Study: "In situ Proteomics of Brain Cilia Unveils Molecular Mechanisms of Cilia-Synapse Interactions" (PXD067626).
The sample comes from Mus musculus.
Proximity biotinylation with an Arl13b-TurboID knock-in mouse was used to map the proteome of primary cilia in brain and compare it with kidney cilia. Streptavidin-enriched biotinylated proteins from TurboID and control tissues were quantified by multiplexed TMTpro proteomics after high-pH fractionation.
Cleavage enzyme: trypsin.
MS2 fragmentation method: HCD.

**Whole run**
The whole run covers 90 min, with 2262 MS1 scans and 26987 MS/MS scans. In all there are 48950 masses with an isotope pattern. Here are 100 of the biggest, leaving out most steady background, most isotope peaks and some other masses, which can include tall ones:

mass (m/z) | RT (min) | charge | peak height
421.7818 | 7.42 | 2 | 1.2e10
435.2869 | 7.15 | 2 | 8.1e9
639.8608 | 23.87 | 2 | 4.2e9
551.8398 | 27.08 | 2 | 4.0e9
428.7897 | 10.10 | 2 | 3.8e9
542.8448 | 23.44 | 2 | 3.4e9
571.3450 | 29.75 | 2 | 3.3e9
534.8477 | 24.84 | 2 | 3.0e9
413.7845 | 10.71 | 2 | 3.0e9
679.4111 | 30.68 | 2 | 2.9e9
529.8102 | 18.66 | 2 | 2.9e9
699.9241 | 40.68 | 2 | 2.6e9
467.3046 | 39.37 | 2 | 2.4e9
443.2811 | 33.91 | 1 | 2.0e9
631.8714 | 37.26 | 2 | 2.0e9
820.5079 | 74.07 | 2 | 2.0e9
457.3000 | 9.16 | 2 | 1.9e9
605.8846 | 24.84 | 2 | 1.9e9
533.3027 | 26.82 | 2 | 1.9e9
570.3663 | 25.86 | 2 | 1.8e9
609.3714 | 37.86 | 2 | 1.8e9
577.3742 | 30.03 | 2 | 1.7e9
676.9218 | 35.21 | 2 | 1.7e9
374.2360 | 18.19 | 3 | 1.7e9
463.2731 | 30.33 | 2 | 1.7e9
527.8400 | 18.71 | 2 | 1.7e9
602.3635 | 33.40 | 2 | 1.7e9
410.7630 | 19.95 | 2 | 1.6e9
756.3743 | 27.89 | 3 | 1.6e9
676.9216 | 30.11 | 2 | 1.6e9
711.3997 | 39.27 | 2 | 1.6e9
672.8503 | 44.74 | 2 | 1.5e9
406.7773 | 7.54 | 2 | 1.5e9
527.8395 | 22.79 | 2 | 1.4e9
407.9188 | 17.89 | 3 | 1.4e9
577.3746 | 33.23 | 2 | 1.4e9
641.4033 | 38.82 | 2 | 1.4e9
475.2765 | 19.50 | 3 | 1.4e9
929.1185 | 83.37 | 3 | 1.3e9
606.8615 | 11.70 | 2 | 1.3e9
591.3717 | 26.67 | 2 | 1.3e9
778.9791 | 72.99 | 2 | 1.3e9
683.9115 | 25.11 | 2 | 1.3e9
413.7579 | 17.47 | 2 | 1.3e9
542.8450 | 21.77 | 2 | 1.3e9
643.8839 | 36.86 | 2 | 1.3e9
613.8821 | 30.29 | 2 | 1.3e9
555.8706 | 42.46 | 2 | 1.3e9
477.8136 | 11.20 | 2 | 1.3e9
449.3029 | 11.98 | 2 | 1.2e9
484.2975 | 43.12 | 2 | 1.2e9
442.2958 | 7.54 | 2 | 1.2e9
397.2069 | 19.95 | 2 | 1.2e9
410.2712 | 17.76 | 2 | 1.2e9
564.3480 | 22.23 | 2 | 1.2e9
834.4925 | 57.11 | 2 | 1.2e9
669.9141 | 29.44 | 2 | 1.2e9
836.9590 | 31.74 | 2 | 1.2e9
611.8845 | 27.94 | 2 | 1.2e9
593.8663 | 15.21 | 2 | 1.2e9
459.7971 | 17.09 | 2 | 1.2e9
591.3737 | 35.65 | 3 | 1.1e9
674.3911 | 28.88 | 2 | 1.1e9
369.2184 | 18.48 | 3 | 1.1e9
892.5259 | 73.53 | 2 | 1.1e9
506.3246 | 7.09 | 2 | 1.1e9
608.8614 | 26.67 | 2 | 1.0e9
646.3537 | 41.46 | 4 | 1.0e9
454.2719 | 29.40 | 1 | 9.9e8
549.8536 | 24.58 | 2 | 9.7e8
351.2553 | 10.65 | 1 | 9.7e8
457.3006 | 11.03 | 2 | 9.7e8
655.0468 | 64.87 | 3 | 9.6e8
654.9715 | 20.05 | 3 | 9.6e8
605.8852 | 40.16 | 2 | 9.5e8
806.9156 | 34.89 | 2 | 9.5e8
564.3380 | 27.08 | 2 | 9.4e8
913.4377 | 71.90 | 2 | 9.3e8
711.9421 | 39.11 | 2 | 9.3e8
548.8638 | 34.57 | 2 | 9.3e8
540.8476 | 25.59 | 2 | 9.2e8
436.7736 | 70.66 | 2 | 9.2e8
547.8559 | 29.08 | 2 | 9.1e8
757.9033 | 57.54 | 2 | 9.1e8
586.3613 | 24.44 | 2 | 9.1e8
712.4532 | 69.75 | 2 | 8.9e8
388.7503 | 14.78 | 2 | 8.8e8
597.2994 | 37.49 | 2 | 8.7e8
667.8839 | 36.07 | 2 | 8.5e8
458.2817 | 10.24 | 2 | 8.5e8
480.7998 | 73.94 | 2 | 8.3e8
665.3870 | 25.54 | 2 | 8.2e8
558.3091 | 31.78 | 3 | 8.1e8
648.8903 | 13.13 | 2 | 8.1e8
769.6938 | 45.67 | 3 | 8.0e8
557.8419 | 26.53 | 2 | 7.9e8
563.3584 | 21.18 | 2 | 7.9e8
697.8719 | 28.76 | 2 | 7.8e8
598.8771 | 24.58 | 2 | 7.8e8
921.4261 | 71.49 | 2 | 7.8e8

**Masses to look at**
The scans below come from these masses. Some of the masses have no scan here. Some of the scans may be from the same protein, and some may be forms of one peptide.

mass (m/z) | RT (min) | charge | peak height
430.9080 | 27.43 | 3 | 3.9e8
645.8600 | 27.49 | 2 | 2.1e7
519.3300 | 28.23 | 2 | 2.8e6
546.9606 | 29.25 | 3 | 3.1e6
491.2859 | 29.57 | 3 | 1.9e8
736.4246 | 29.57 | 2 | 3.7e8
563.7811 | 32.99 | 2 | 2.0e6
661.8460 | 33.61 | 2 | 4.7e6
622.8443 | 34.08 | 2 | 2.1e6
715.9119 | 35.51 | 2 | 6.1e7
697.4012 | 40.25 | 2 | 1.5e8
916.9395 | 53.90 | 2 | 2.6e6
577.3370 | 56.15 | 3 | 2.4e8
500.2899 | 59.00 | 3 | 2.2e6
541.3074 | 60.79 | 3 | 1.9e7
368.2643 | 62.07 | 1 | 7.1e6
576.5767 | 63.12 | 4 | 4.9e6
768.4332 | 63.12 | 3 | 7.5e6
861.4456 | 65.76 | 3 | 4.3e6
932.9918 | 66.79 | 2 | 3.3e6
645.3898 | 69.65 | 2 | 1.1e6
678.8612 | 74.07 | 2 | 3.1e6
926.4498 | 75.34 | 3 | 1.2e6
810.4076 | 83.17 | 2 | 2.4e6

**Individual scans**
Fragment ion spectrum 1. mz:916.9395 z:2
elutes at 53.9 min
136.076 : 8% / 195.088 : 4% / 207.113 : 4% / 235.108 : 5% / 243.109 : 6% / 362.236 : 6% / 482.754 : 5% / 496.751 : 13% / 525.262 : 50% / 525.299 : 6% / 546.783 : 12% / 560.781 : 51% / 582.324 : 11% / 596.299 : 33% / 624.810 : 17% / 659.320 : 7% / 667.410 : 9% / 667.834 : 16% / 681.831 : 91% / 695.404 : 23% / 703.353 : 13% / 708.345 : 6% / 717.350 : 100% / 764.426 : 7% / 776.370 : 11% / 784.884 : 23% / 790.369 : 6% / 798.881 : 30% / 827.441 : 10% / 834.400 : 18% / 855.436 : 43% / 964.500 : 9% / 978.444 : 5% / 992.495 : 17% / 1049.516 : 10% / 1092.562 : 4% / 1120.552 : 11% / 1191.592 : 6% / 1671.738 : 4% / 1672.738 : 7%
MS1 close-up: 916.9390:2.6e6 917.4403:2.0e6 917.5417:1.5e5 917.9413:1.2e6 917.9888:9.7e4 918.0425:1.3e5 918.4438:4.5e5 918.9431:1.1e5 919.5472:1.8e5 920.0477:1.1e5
Call: (tmtpro)-GYGLC(cam)HGAAGNAYAF (confidence 99%)
Matched peaks: 136.076 imm Y, 195.088 int HG, 207.113 int AY-CO, 235.108 int AY, 243.109 int AGN, 362.236 b1, 525.262 b7²⁺, 525.299 b2, 560.781 b8²⁺, 582.324 b3, 596.299 b9²⁺, 624.810 b10²⁺, 667.410 a4, 681.831 b11²⁺, 695.404 b4, 708.345 b12-H2O²⁺, 717.350 b12²⁺, 790.369 b13-NH3²⁺, 798.881 b13²⁺, 827.441 a5, 834.400 b14²⁺, 855.436 b5, 964.500 a6, 978.444 y10, 992.495 b6, 1049.516 b7, 1092.562 a8, 1120.552 b8, 1191.592 b9

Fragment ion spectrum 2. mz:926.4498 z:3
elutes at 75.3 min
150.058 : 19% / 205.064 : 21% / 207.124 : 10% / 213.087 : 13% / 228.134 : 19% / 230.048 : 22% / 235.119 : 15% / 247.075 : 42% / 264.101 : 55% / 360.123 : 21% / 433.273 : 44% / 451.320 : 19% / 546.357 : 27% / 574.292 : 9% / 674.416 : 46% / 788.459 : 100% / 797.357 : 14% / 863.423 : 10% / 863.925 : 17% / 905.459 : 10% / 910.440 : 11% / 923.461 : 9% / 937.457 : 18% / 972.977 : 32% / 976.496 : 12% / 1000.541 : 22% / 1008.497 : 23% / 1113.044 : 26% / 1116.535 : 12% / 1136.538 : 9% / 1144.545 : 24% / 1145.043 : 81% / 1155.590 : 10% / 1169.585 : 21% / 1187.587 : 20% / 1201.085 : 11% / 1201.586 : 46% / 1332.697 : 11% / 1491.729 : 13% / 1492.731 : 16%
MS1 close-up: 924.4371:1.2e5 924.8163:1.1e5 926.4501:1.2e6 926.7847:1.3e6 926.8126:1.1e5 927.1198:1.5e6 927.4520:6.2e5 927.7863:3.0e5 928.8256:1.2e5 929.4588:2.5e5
Call: (tmtpro)-QLQNPDM(ox)ALC(cam)PHFAASEGLINM (confidence 99%)
Matched peaks: 150.058 y1, 207.124 int PH-CO, 213.087 int PD, 228.134 int IN, 235.119 int PH, 247.075 y2-NH3, 264.101 y2, 360.123 int PDM(ox), 433.273 b1, 546.357 b2, 674.416 b3, 788.459 b4, 863.423 b12²⁺, 863.925 b12²⁺ iso1, 1000.541 b6, 1144.545 b18²⁺, 1201.085 b19²⁺, 1201.586 b8-NH3, 1491.729 b10, 1492.731 b10 iso1

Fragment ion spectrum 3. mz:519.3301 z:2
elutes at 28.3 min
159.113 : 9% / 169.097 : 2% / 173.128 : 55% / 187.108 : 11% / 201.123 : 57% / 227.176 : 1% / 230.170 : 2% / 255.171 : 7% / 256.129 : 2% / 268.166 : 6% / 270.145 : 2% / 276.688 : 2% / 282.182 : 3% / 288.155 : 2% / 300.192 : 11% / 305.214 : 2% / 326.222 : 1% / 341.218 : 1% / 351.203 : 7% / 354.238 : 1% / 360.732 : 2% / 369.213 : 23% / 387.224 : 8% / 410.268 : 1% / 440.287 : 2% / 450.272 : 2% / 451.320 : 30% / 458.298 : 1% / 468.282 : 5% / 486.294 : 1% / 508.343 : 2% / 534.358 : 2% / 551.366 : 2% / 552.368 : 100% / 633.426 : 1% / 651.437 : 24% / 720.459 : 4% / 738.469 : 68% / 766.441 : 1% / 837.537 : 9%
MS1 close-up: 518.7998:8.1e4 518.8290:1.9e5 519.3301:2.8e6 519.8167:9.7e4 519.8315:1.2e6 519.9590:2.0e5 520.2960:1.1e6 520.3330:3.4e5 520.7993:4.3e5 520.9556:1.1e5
Call: SLVSVTK(tmtpro) (confidence 98%)
Matched peaks: 159.113 int VS-CO, 169.097 int VS-H2O, 173.128 a2, 187.108 int VS, 201.123 b2, 270.145 int SVT-H2O, 282.182 b3-H2O, 288.155 int SVT, 300.192 b3, 305.214 intact tag, 360.732 y4-H2O²⁺, 369.213 b4-H2O, 387.224 b4, 410.268 y5-H2O²⁺, 451.320 y1, 458.298 a5, 468.282 b5-H2O, 486.294 b5, 534.358 y2-H2O, 552.368 y2, 633.426 y3-H2O, 651.437 y3, 720.459 y4-H2O, 738.469 y4, 837.537 y5

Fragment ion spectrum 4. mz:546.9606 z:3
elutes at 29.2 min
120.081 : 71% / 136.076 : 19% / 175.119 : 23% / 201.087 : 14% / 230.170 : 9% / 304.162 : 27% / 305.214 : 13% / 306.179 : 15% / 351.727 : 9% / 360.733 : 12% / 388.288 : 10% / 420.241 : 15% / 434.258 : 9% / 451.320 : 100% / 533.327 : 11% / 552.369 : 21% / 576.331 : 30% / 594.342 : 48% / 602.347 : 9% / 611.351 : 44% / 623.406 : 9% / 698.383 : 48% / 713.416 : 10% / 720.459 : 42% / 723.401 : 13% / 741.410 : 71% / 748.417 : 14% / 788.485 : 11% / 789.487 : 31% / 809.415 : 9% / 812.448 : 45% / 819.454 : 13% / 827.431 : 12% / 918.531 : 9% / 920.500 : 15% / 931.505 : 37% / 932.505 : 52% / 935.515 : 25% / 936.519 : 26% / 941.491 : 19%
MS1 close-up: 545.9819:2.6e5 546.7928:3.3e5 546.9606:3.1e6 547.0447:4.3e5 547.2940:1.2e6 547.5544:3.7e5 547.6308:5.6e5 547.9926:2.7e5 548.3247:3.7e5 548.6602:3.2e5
Call: (tmtpro)-TTSFAESC(cam)K(tmtpro) (confidence 99%)
Matched peaks: 120.081 imm F, 201.087 int AE, 305.214 intact tag, 306.179 y2²⁺, 451.320 y1, 576.331 b3-H2O, 594.342 b3, 611.351 y2, 698.383 y3, 713.416 a4, 723.401 b4-H2O, 741.410 b4, 809.415 y4-H2O, 812.448 b5, 827.431 y4, 941.491 b6

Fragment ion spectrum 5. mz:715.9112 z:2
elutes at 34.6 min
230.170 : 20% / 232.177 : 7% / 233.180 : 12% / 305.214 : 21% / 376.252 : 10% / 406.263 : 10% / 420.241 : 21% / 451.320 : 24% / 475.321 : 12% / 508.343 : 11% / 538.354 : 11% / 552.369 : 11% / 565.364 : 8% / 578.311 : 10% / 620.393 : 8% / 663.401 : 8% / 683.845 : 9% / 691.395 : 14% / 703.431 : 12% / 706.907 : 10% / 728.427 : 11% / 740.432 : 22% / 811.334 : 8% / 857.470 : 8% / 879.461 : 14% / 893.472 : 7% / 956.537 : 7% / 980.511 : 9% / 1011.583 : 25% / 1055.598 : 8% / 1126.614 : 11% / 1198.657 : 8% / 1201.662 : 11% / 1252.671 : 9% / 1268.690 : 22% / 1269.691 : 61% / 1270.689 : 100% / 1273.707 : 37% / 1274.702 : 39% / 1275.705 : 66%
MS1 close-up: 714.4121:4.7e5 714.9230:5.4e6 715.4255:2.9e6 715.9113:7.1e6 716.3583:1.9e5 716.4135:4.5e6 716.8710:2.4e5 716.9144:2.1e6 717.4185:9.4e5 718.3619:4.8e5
Call: (tmtpro)-DTGIGMTK(tmtpro) (confidence 98%)
Matched peaks: 305.214 intact tag, 420.241 b1, 451.320 y1, 552.369 y2, 578.311 b3, 663.401 a4, 691.395 b4, 706.907 prec-H2O²⁺, 740.432 y4, 879.461 b6, 980.511 b7, 1011.583 y7

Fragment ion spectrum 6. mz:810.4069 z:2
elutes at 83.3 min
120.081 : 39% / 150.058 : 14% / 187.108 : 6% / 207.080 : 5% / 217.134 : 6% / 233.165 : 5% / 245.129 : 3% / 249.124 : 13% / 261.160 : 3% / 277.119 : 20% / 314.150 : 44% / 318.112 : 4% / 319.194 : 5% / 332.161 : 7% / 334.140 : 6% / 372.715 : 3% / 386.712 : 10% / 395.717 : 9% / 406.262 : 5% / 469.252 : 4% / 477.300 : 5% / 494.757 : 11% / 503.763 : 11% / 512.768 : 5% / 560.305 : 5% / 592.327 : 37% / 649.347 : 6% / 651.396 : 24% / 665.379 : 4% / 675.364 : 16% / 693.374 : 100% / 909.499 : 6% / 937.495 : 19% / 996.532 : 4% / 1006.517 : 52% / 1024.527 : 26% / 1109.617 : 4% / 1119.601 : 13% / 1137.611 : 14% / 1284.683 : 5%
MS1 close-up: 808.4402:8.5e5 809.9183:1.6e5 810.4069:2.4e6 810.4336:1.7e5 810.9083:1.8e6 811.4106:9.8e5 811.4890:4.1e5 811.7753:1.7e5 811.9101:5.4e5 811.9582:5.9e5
Call: (tmtpro)-TADTPFSLFEGM (confidence 90%)
Matched peaks: 120.081 imm F, 150.058 y1, 207.080 y2, 217.134 int PF-CO, 233.165 int LF-CO, 245.129 int PF, 249.124 int FE-CO, 261.160 int LF, 277.119 int FE, 314.150 int PFS-H2O, 318.112 y3-H2O, 332.161 int PFS, 334.140 int FEG, 406.262 b1, 477.300 b2, 592.327 b3, 665.379 a4, 675.364 b4-H2O, 693.374 b4, 909.499 a6, 937.495 b6, 996.532 a7, 1006.517 b7-H2O, 1024.527 b7, 1109.617 a8, 1119.601 b8-H2O, 1137.611 b8, 1284.683 b9

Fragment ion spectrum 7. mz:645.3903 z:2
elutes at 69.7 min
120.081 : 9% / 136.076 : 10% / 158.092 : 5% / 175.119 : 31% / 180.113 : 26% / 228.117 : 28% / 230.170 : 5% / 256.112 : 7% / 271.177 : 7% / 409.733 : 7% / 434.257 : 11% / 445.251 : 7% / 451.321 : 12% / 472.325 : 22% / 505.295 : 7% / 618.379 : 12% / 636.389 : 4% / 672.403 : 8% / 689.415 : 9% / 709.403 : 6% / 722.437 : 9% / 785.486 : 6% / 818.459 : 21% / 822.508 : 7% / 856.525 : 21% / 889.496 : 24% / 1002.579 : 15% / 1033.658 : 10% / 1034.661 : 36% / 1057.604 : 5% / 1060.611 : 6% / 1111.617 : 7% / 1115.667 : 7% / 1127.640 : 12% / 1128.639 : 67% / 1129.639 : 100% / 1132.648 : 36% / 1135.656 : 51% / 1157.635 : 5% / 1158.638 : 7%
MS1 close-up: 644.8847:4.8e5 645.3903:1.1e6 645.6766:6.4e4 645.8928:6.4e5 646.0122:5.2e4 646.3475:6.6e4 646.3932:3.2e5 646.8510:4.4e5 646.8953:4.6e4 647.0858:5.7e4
Call: (tmtpro)-EAIAEALLR (confidence 99%)
Matched peaks: 158.092 y1-NH3, 175.119 y1, 271.177 y2-NH3, 434.257 b1, 472.325 y4, 505.295 b2, 618.379 b3, 636.389 prec-H2O²⁺, 672.403 y6, 689.415 b4, 785.486 y7, 818.459 b5, 856.525 y8, 889.496 b6, 1002.579 b7, 1115.667 b8

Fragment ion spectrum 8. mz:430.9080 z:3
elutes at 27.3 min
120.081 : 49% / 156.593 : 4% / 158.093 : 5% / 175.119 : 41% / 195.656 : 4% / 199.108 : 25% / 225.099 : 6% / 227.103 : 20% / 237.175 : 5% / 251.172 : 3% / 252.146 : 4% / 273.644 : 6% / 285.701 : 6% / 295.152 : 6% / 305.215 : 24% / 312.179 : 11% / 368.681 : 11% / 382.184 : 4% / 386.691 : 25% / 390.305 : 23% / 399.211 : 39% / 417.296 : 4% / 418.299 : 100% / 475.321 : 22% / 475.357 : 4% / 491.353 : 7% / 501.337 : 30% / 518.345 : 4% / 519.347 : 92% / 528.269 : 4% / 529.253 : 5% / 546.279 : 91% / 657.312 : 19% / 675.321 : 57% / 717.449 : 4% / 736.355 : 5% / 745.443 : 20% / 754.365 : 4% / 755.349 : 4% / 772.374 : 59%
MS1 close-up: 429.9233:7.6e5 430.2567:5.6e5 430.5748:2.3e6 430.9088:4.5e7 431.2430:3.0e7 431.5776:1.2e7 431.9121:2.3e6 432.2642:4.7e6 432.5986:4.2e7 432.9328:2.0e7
Call: (tmtpro)-LTPEFSHR (confidence 99%)
Matched peaks: 120.081 imm F, 156.593 y2²⁺, 158.093 y1-NH3, 175.119 y1, 199.108 int TP, 225.099 int SH, 227.103 int PE, 273.644 y4²⁺, 295.152 y2-NH3, 305.215 intact tag, 312.179 y2, 382.184 y3-NH3, 386.691 y6²⁺, 390.305 a1, 399.211 y3, 418.299 b1, 491.353 a2, 501.337 b2-H2O, 519.347 b2, 528.269 y4-H2O, 529.253 y4-NH3, 546.279 y4, 657.312 y5-H2O, 675.321 y5, 717.449 a4, 745.443 b4, 754.365 y6-H2O, 755.349 y6-NH3, 772.374 y6

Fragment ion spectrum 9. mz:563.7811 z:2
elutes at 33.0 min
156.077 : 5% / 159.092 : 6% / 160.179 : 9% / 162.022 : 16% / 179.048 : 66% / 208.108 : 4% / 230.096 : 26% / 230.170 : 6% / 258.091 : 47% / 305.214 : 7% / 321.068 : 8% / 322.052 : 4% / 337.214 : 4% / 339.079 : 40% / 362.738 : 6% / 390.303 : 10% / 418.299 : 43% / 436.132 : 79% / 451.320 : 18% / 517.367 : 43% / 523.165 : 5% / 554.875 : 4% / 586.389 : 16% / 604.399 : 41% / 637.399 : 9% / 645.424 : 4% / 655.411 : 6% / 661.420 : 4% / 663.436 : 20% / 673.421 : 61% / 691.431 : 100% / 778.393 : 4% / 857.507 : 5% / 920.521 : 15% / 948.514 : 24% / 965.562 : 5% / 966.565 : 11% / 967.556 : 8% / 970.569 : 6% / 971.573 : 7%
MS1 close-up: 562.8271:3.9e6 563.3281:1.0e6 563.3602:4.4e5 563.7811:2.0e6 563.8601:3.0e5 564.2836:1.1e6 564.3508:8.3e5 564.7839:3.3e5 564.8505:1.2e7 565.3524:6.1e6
Call: (tmtpro)-LVSSPC(cam)C(cam) (confidence 99%)
Matched peaks: 179.048 y1, 230.096 int PC(cam)-CO, 258.091 int PC(cam), 305.214 intact tag, 321.068 y2-H2O, 339.079 y2, 390.303 a1, 418.299 b1, 436.132 y3, 517.367 b2, 523.165 y4, 586.389 b3-H2O, 604.399 b3, 663.436 a4, 673.421 b4-H2O, 691.431 b4, 920.521 a6, 948.514 b6

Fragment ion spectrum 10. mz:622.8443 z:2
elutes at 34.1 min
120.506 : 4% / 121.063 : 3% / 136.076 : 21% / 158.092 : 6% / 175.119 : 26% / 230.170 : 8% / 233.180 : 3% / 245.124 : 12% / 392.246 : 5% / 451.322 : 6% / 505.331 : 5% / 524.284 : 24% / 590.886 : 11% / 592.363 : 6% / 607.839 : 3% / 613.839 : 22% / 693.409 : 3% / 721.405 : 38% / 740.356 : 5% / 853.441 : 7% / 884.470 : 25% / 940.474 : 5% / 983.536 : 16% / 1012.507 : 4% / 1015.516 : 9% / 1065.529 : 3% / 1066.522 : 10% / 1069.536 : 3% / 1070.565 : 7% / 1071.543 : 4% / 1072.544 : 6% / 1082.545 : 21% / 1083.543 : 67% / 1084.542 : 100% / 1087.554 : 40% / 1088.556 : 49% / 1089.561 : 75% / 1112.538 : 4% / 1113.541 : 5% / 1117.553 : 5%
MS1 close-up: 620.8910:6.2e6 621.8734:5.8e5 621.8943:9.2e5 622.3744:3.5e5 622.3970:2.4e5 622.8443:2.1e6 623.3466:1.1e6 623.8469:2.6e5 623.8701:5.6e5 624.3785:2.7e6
Call: (tmtpro)-SLSEYVSR (confidence 99%)
Matched peaks: 136.076 imm Y, 158.092 y1-NH3, 175.119 y1, 245.124 y2-NH3, 392.246 b1, 505.331 b2, 524.284 y4, 592.363 b3, 613.839 prec-H2O²⁺, 693.409 a4, 721.405 b4, 740.356 y6, 853.441 y7, 884.470 b5, 983.536 b6, 1070.565 b7

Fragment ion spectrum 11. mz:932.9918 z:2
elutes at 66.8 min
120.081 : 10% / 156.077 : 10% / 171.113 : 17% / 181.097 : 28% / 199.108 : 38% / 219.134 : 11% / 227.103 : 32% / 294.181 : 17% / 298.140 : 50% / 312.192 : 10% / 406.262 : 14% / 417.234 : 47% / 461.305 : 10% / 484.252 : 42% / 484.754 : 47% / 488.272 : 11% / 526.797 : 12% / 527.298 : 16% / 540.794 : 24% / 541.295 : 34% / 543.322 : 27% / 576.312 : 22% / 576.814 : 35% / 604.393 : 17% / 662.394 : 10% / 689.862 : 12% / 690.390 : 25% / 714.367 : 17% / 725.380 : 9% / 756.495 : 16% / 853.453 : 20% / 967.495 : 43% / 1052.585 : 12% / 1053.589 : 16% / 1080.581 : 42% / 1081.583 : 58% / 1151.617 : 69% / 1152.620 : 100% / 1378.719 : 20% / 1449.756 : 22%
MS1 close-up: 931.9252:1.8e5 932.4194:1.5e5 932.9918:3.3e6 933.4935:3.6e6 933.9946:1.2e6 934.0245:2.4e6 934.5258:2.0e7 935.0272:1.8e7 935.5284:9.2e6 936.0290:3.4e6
Call: (tmtpro)-THFYNIAPEAPTLS (confidence 99%)
Matched peaks: 120.081 imm F, 219.134 y2, 294.181 int PTL-H2O, 298.140 int APE, 312.192 int PTL, 406.262 b1, 417.234 y4, 488.272 y5, 543.322 b2, 576.312 b7²⁺, 662.394 a3, 690.390 b3, 714.367 y7, 853.453 b4, 967.495 b5, 1052.585 a6, 1080.581 b6, 1151.617 b7

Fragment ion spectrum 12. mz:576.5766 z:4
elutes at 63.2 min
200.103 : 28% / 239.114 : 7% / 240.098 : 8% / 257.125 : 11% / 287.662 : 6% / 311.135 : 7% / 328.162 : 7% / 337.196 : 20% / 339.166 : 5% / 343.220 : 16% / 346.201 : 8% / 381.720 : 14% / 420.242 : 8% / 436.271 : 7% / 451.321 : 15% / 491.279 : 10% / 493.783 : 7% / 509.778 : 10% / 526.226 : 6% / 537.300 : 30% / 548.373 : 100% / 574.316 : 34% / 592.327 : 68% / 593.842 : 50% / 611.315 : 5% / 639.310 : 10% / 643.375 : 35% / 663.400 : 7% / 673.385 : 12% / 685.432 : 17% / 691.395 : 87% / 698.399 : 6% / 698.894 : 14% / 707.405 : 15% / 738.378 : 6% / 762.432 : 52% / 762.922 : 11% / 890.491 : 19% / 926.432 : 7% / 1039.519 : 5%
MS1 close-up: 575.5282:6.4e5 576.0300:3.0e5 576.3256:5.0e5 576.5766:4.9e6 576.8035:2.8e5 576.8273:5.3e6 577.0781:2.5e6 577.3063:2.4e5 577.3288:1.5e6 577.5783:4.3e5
Call: (tmtpro)-DATVAQQVLSDSVHPK(tmtpro) (confidence 99%)
Matched peaks: 200.103 int AQ, 257.125 int QQ, 328.162 int AQQ, 343.220 y3²⁺, 420.242 b1, 436.271 y5²⁺, 451.321 y1, 491.279 b2, 493.783 y6²⁺, 537.300 y7²⁺, 548.373 y2, 574.316 b3-H2O, 592.327 b3, 593.842 y8²⁺, 643.375 y9²⁺, 663.400 a4, 673.385 b4-H2O, 685.432 y3, 691.395 b4, 698.399 y10-H2O²⁺, 698.894 y10-NH3²⁺, 707.405 y10²⁺, 762.432 b5, 762.922 y11-NH3²⁺, 890.491 b6

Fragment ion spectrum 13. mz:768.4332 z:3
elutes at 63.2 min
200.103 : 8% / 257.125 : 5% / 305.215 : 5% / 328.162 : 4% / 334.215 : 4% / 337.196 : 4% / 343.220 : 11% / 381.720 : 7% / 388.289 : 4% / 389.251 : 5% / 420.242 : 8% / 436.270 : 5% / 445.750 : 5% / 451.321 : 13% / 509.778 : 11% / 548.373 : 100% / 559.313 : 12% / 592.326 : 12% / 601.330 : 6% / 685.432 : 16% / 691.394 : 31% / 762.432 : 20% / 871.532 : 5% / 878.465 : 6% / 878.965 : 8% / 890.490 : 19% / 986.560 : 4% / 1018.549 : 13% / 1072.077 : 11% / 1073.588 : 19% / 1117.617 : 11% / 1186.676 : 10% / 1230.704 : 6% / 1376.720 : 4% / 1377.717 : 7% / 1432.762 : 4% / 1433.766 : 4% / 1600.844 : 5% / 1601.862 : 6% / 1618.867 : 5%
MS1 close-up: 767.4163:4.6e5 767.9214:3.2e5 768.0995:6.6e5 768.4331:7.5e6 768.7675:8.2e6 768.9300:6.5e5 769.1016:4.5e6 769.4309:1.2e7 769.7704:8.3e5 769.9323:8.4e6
The same neutral mass as scan 12, in a different charge state and at about the same time. Shared peaks include scan 12's b4, b5, b6, y1, y2, y3, y3²⁺ and y5²⁺.
Call: (tmtpro)-DATVAQQVLSDSVHPK(tmtpro) (confidence 99%)
Matched peaks: 200.103 int AQ, 257.125 int QQ, 305.215 intact tag, 328.162 int AQQ, 343.220 y3²⁺, 420.242 b1, 436.270 y5²⁺, 451.321 y1, 548.373 y2, 592.326 b3, 685.432 y3, 691.394 b4, 762.432 b5, 871.532 y5, 878.465 b14²⁺, 878.965 b14²⁺ iso1, 890.490 b6, 986.560 y6, 1018.549 b7, 1073.588 y7, 1117.617 b8, 1186.676 y8, 1230.704 b9, 1432.762 b11, 1433.766 b11 iso1, 1600.844 b13-H2O, 1618.867 b13

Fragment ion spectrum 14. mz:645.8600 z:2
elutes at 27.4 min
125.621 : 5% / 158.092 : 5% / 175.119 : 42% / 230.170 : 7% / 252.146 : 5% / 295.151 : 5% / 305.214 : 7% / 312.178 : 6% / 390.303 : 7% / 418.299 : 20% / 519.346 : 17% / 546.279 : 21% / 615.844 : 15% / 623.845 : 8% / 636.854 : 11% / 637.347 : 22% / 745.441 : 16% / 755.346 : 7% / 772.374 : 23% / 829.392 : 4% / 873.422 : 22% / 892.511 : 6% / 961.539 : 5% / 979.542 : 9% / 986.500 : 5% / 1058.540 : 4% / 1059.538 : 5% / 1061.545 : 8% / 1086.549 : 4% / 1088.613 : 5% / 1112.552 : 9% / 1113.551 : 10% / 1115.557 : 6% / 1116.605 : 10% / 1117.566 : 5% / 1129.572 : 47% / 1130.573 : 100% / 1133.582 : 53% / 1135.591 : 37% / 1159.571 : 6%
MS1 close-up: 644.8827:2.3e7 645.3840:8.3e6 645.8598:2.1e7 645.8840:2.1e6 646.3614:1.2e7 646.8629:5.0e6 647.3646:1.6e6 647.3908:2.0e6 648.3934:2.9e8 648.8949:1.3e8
Same neutral mass as scan 8, in a different charge state and at about the same time. The peaks in common include that scan's b1, b2, b4, y1, y2, y4 and y6.
Call: (tmtpro)-LTPEFSHR (confidence 99%)
Matched peaks: 158.092 y1-NH3, 175.119 y1, 295.151 y2-NH3, 305.214 intact tag, 312.178 y2, 390.303 a1, 418.299 b1, 519.346 b2, 546.279 y4, 636.854 prec-H2O²⁺, 637.347 prec-NH3²⁺, 745.441 b4, 755.346 y6-NH3, 772.374 y6, 873.422 y7, 892.511 b5, 961.539 b6-H2O, 979.542 b6, 1088.613 a7, 1116.605 b7

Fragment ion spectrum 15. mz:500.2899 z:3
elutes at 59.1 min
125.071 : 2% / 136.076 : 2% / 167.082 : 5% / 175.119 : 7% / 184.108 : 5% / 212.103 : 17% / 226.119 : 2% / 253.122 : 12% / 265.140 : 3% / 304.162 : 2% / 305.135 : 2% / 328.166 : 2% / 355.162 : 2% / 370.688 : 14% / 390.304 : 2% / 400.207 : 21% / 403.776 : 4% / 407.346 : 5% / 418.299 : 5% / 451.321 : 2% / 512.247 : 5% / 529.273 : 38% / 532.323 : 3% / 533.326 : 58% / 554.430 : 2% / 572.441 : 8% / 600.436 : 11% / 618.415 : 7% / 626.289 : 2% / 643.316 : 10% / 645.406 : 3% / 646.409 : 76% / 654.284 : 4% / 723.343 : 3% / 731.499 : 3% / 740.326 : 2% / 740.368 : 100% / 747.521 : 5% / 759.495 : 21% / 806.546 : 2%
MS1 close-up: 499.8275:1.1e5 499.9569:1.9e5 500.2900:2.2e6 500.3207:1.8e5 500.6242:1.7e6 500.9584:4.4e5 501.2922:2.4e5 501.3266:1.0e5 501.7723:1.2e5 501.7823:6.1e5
Call: (tmtpro)-IDIIPNPQER (confidence 99%)
Matched peaks: 175.119 y1, 184.108 int PN-CO, 212.103 int PN, 226.119 int PQ, 265.140 y4²⁺, 304.162 y2, 355.162 int PQE, 370.688 y6²⁺, 390.304 a1, 418.299 b1, 512.247 y4-NH3, 529.273 y4, 533.326 b2, 618.415 a3, 626.289 y5-NH3, 643.316 y5, 646.409 b3, 723.343 y6-NH3, 731.499 a4, 740.368 y6, 759.495 b4

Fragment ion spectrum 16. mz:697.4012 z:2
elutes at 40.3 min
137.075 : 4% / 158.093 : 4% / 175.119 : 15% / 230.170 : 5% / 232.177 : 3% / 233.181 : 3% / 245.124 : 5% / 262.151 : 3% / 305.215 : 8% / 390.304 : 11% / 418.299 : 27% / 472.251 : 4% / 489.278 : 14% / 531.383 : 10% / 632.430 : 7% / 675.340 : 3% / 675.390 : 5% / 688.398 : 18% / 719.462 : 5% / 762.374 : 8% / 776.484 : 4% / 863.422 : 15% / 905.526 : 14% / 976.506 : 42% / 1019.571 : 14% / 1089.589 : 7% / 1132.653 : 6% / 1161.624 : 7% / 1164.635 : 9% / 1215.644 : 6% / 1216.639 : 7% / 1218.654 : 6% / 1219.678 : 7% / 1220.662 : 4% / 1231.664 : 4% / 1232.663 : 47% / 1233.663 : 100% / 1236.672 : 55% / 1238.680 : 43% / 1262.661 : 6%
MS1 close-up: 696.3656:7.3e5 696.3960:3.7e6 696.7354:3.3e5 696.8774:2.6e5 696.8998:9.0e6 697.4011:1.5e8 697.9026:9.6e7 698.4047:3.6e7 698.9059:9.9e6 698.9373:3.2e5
Call: (tmtpro)-ILTSGENLSR (confidence 99%)
Matched peaks: 158.093 y1-NH3, 175.119 y1, 245.124 y2-NH3, 262.151 y2, 305.215 intact tag, 390.304 a1, 418.299 b1, 472.251 y4-NH3, 489.278 y4, 531.383 b2, 632.430 b3, 675.340 y6, 688.398 prec-H2O²⁺, 719.462 b4, 762.374 y7, 776.484 b5, 863.422 y8, 905.526 b6, 976.506 y9, 1019.571 b7, 1132.653 b8, 1219.678 b9

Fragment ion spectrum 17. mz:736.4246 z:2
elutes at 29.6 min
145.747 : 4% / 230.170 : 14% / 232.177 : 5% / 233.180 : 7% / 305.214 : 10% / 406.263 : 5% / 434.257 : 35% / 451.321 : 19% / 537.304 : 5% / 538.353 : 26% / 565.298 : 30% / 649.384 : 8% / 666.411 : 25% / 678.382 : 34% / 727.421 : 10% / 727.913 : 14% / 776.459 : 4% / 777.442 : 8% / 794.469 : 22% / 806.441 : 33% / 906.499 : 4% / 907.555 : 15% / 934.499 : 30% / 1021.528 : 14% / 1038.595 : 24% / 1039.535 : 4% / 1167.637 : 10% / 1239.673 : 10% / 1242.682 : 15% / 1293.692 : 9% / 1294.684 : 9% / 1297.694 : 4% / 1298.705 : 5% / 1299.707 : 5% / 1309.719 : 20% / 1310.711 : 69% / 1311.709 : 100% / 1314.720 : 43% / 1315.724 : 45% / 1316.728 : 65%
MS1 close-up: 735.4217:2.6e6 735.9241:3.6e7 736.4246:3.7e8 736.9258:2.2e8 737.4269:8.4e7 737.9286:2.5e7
Call: (tmtpro)-EMLQQSK(tmtpro) (confidence 99%)
Matched peaks: 305.214 intact tag, 406.263 a1, 434.257 b1, 451.321 y1, 537.304 a2, 538.353 y2, 565.298 b2, 649.384 y3-NH3, 666.411 y3, 678.382 b3, 727.421 prec-H2O²⁺, 727.913 prec-NH3²⁺, 776.459 y4-H2O, 777.442 y4-NH3, 794.469 y4, 806.441 b4, 906.499 a5, 907.555 y5, 934.499 b5, 1021.528 b6, 1038.595 y6

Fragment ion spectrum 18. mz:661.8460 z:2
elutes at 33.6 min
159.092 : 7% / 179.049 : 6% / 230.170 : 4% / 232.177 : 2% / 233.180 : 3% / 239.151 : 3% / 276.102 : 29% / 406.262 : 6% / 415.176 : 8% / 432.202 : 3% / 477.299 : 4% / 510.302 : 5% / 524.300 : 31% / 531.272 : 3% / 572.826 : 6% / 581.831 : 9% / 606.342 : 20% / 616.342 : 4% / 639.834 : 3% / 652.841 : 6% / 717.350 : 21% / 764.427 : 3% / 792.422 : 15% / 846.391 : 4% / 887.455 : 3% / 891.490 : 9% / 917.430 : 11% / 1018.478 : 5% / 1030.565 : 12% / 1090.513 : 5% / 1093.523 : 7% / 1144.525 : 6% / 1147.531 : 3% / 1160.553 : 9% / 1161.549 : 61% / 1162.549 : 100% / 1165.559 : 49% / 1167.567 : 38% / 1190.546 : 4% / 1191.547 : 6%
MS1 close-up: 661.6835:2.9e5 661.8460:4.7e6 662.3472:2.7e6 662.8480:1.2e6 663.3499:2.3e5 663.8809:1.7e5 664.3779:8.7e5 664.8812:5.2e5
Call: (tmtpro)-TAEWVRPC(cam) (confidence 99%)
Matched peaks: 159.092 imm W, 179.049 y1, 276.102 y2, 406.262 b1, 415.176 y3-NH3, 432.202 y3, 477.299 b2, 524.300 b6²⁺, 531.272 y4, 572.826 b7²⁺, 606.342 b3, 652.841 prec-H2O²⁺, 717.350 y5, 764.427 a4, 792.422 b4, 846.391 y6, 891.490 b5, 917.430 y7, 1030.565 b6-NH3

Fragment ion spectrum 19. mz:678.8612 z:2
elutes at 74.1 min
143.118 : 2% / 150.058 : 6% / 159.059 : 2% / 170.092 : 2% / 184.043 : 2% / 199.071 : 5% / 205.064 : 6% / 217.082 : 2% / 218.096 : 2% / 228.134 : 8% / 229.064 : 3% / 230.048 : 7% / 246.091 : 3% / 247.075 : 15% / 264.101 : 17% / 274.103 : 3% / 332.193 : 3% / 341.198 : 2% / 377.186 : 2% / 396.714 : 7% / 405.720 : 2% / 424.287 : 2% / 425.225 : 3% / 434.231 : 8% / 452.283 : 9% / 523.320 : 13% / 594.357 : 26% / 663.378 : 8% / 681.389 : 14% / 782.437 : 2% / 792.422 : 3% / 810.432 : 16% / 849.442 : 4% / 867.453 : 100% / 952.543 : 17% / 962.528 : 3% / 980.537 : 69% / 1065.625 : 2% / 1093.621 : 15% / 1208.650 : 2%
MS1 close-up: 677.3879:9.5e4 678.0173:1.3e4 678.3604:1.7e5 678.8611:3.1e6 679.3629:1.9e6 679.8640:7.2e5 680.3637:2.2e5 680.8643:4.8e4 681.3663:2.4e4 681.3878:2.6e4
Call: (tmtpro)-FAASEGLINM (confidence 99%)
Matched peaks: 150.058 y1, 199.071 int SE-H2O, 217.082 int SE, 228.134 int IN, 246.091 y2-H2O, 247.075 y2-NH3, 264.101 y2, 274.103 int SEG, 377.186 y3, 424.287 a1, 452.283 b1, 523.320 b2, 594.357 b3, 663.378 b4-H2O, 681.389 b4, 782.437 a5, 792.422 b5-H2O, 810.432 b5, 849.442 b6-H2O, 867.453 b6, 952.543 a7, 962.528 b7-H2O, 980.537 b7, 1065.625 a8, 1093.621 b8

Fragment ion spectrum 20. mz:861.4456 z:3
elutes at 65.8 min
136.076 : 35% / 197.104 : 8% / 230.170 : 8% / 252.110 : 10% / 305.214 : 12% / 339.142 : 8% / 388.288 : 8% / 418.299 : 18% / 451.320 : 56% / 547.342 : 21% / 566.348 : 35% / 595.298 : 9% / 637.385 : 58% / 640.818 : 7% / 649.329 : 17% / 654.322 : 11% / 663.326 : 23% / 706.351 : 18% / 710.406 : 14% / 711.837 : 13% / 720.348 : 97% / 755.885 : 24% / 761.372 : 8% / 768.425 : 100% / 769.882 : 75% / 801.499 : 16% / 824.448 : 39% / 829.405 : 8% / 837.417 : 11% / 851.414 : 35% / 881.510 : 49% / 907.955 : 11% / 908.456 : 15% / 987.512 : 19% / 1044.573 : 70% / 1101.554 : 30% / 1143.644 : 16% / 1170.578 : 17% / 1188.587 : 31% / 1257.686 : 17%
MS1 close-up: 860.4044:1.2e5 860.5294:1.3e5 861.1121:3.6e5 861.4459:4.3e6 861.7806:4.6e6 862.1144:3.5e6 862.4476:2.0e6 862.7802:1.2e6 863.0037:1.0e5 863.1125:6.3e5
Call: (tmtpro)-LEYNYNSHNVYIMADK(tmtpro) (confidence 99%)
Matched peaks: 136.076 imm Y, 252.110 int HN, 305.214 intact tag, 339.142 int NSH, 418.299 b1, 451.320 y1, 547.342 b2, 566.348 y2, 637.385 y3, 654.322 b8-H2O²⁺, 663.326 b8²⁺, 710.406 b3, 711.837 b9-NH3²⁺, 720.348 b9²⁺, 761.372 b10-NH3²⁺, 768.425 y4, 769.882 b10²⁺, 824.448 b4, 851.414 b11²⁺, 881.510 y5, 907.955 b12²⁺, 908.456 b12²⁺ iso1, 987.512 b5, 1044.573 y6, 1101.554 b6, 1143.644 y7, 1170.578 b7-H2O, 1188.587 b7, 1257.686 y8

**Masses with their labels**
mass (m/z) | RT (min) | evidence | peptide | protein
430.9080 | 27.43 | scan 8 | (tmtpro)-LTPEFSHR | Lancl1
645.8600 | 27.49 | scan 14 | (tmtpro)-LTPEFSHR | Lancl1
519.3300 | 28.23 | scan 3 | SLVSVTK(tmtpro) | Hsp90ab1
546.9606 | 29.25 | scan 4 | (tmtpro)-TTSFAESC(cam)K(tmtpro) | Gsk3b
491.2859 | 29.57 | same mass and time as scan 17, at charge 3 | (tmtpro)-EMLQQSK(tmtpro) | Hsp90ab1 (or a close relative)
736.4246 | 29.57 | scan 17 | (tmtpro)-EMLQQSK(tmtpro) | Hsp90ab1 (or a close relative)
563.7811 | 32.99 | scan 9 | (tmtpro)-LVSSPC(cam)C(cam) | Hsp90ab1
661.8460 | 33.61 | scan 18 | (tmtpro)-TAEWVRPC(cam) | Marchf5
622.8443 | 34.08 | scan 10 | (tmtpro)-SLSEYVSR | Hsp90ab1
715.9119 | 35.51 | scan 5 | (tmtpro)-DTGIGMTK(tmtpro) | Hsp90ab1 (or a close relative)
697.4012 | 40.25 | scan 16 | (tmtpro)-ILTSGENLSR | Lancl1
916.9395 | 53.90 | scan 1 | (tmtpro)-GYGLC(cam)HGAAGNAYAF | Lancl1
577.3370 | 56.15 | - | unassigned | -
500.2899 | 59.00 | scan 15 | (tmtpro)-IDIIPNPQER | Hsp90ab1
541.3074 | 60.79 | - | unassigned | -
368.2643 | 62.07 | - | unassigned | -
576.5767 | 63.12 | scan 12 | (tmtpro)-DATVAQQVLSDSVHPK(tmtpro) | Elmod1
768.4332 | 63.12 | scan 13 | (tmtpro)-DATVAQQVLSDSVHPK(tmtpro) | Elmod1
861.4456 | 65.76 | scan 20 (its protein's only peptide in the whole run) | (tmtpro)-LEYNYNSHNVYIMADK(tmtpro) | GFP (rests on one peptide)
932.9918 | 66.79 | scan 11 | (tmtpro)-THFYNIAPEAPTLS | Elmod1
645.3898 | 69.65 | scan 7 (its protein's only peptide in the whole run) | (tmtpro)-EAIAEALLR | Sphkap (rests on one peptide)
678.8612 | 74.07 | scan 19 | (tmtpro)-FAASEGLINM | Elmod1
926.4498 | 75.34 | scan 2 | (tmtpro)-QLQNPDM(ox)ALC(cam)PHFAASEGLINM | Elmod1
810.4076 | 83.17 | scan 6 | (tmtpro)-TADTPFSLFEGM | Lancl1

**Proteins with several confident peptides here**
- Scans 1, 6, 8, 14 and 16: 4 peptides of Glutathione S-transferase LANCL1 (Lancl1, O89112). These scans cover residues 28-35, 186-195, 318-332 and 365-376 of its 399 residues.
- Scans 2, 11, 12, 13 and 19: 4 peptides of ELMO domain-containing protein 1 (Elmod1, Q3V1U8). These scans cover residues 191-206, 250-263 and 305-326 of its 326 residues.
- Scans 3, 5, 9, 10, 15 and 17: 6 peptides of Heat shock protein HSP 90-beta (Hsp90ab1, P11499). These scans cover residues 73-82, 88-95, 393-399, 468-475, 532-538 and 584-590 of its 724 residues. 2 of the peptides could also come from a close relative.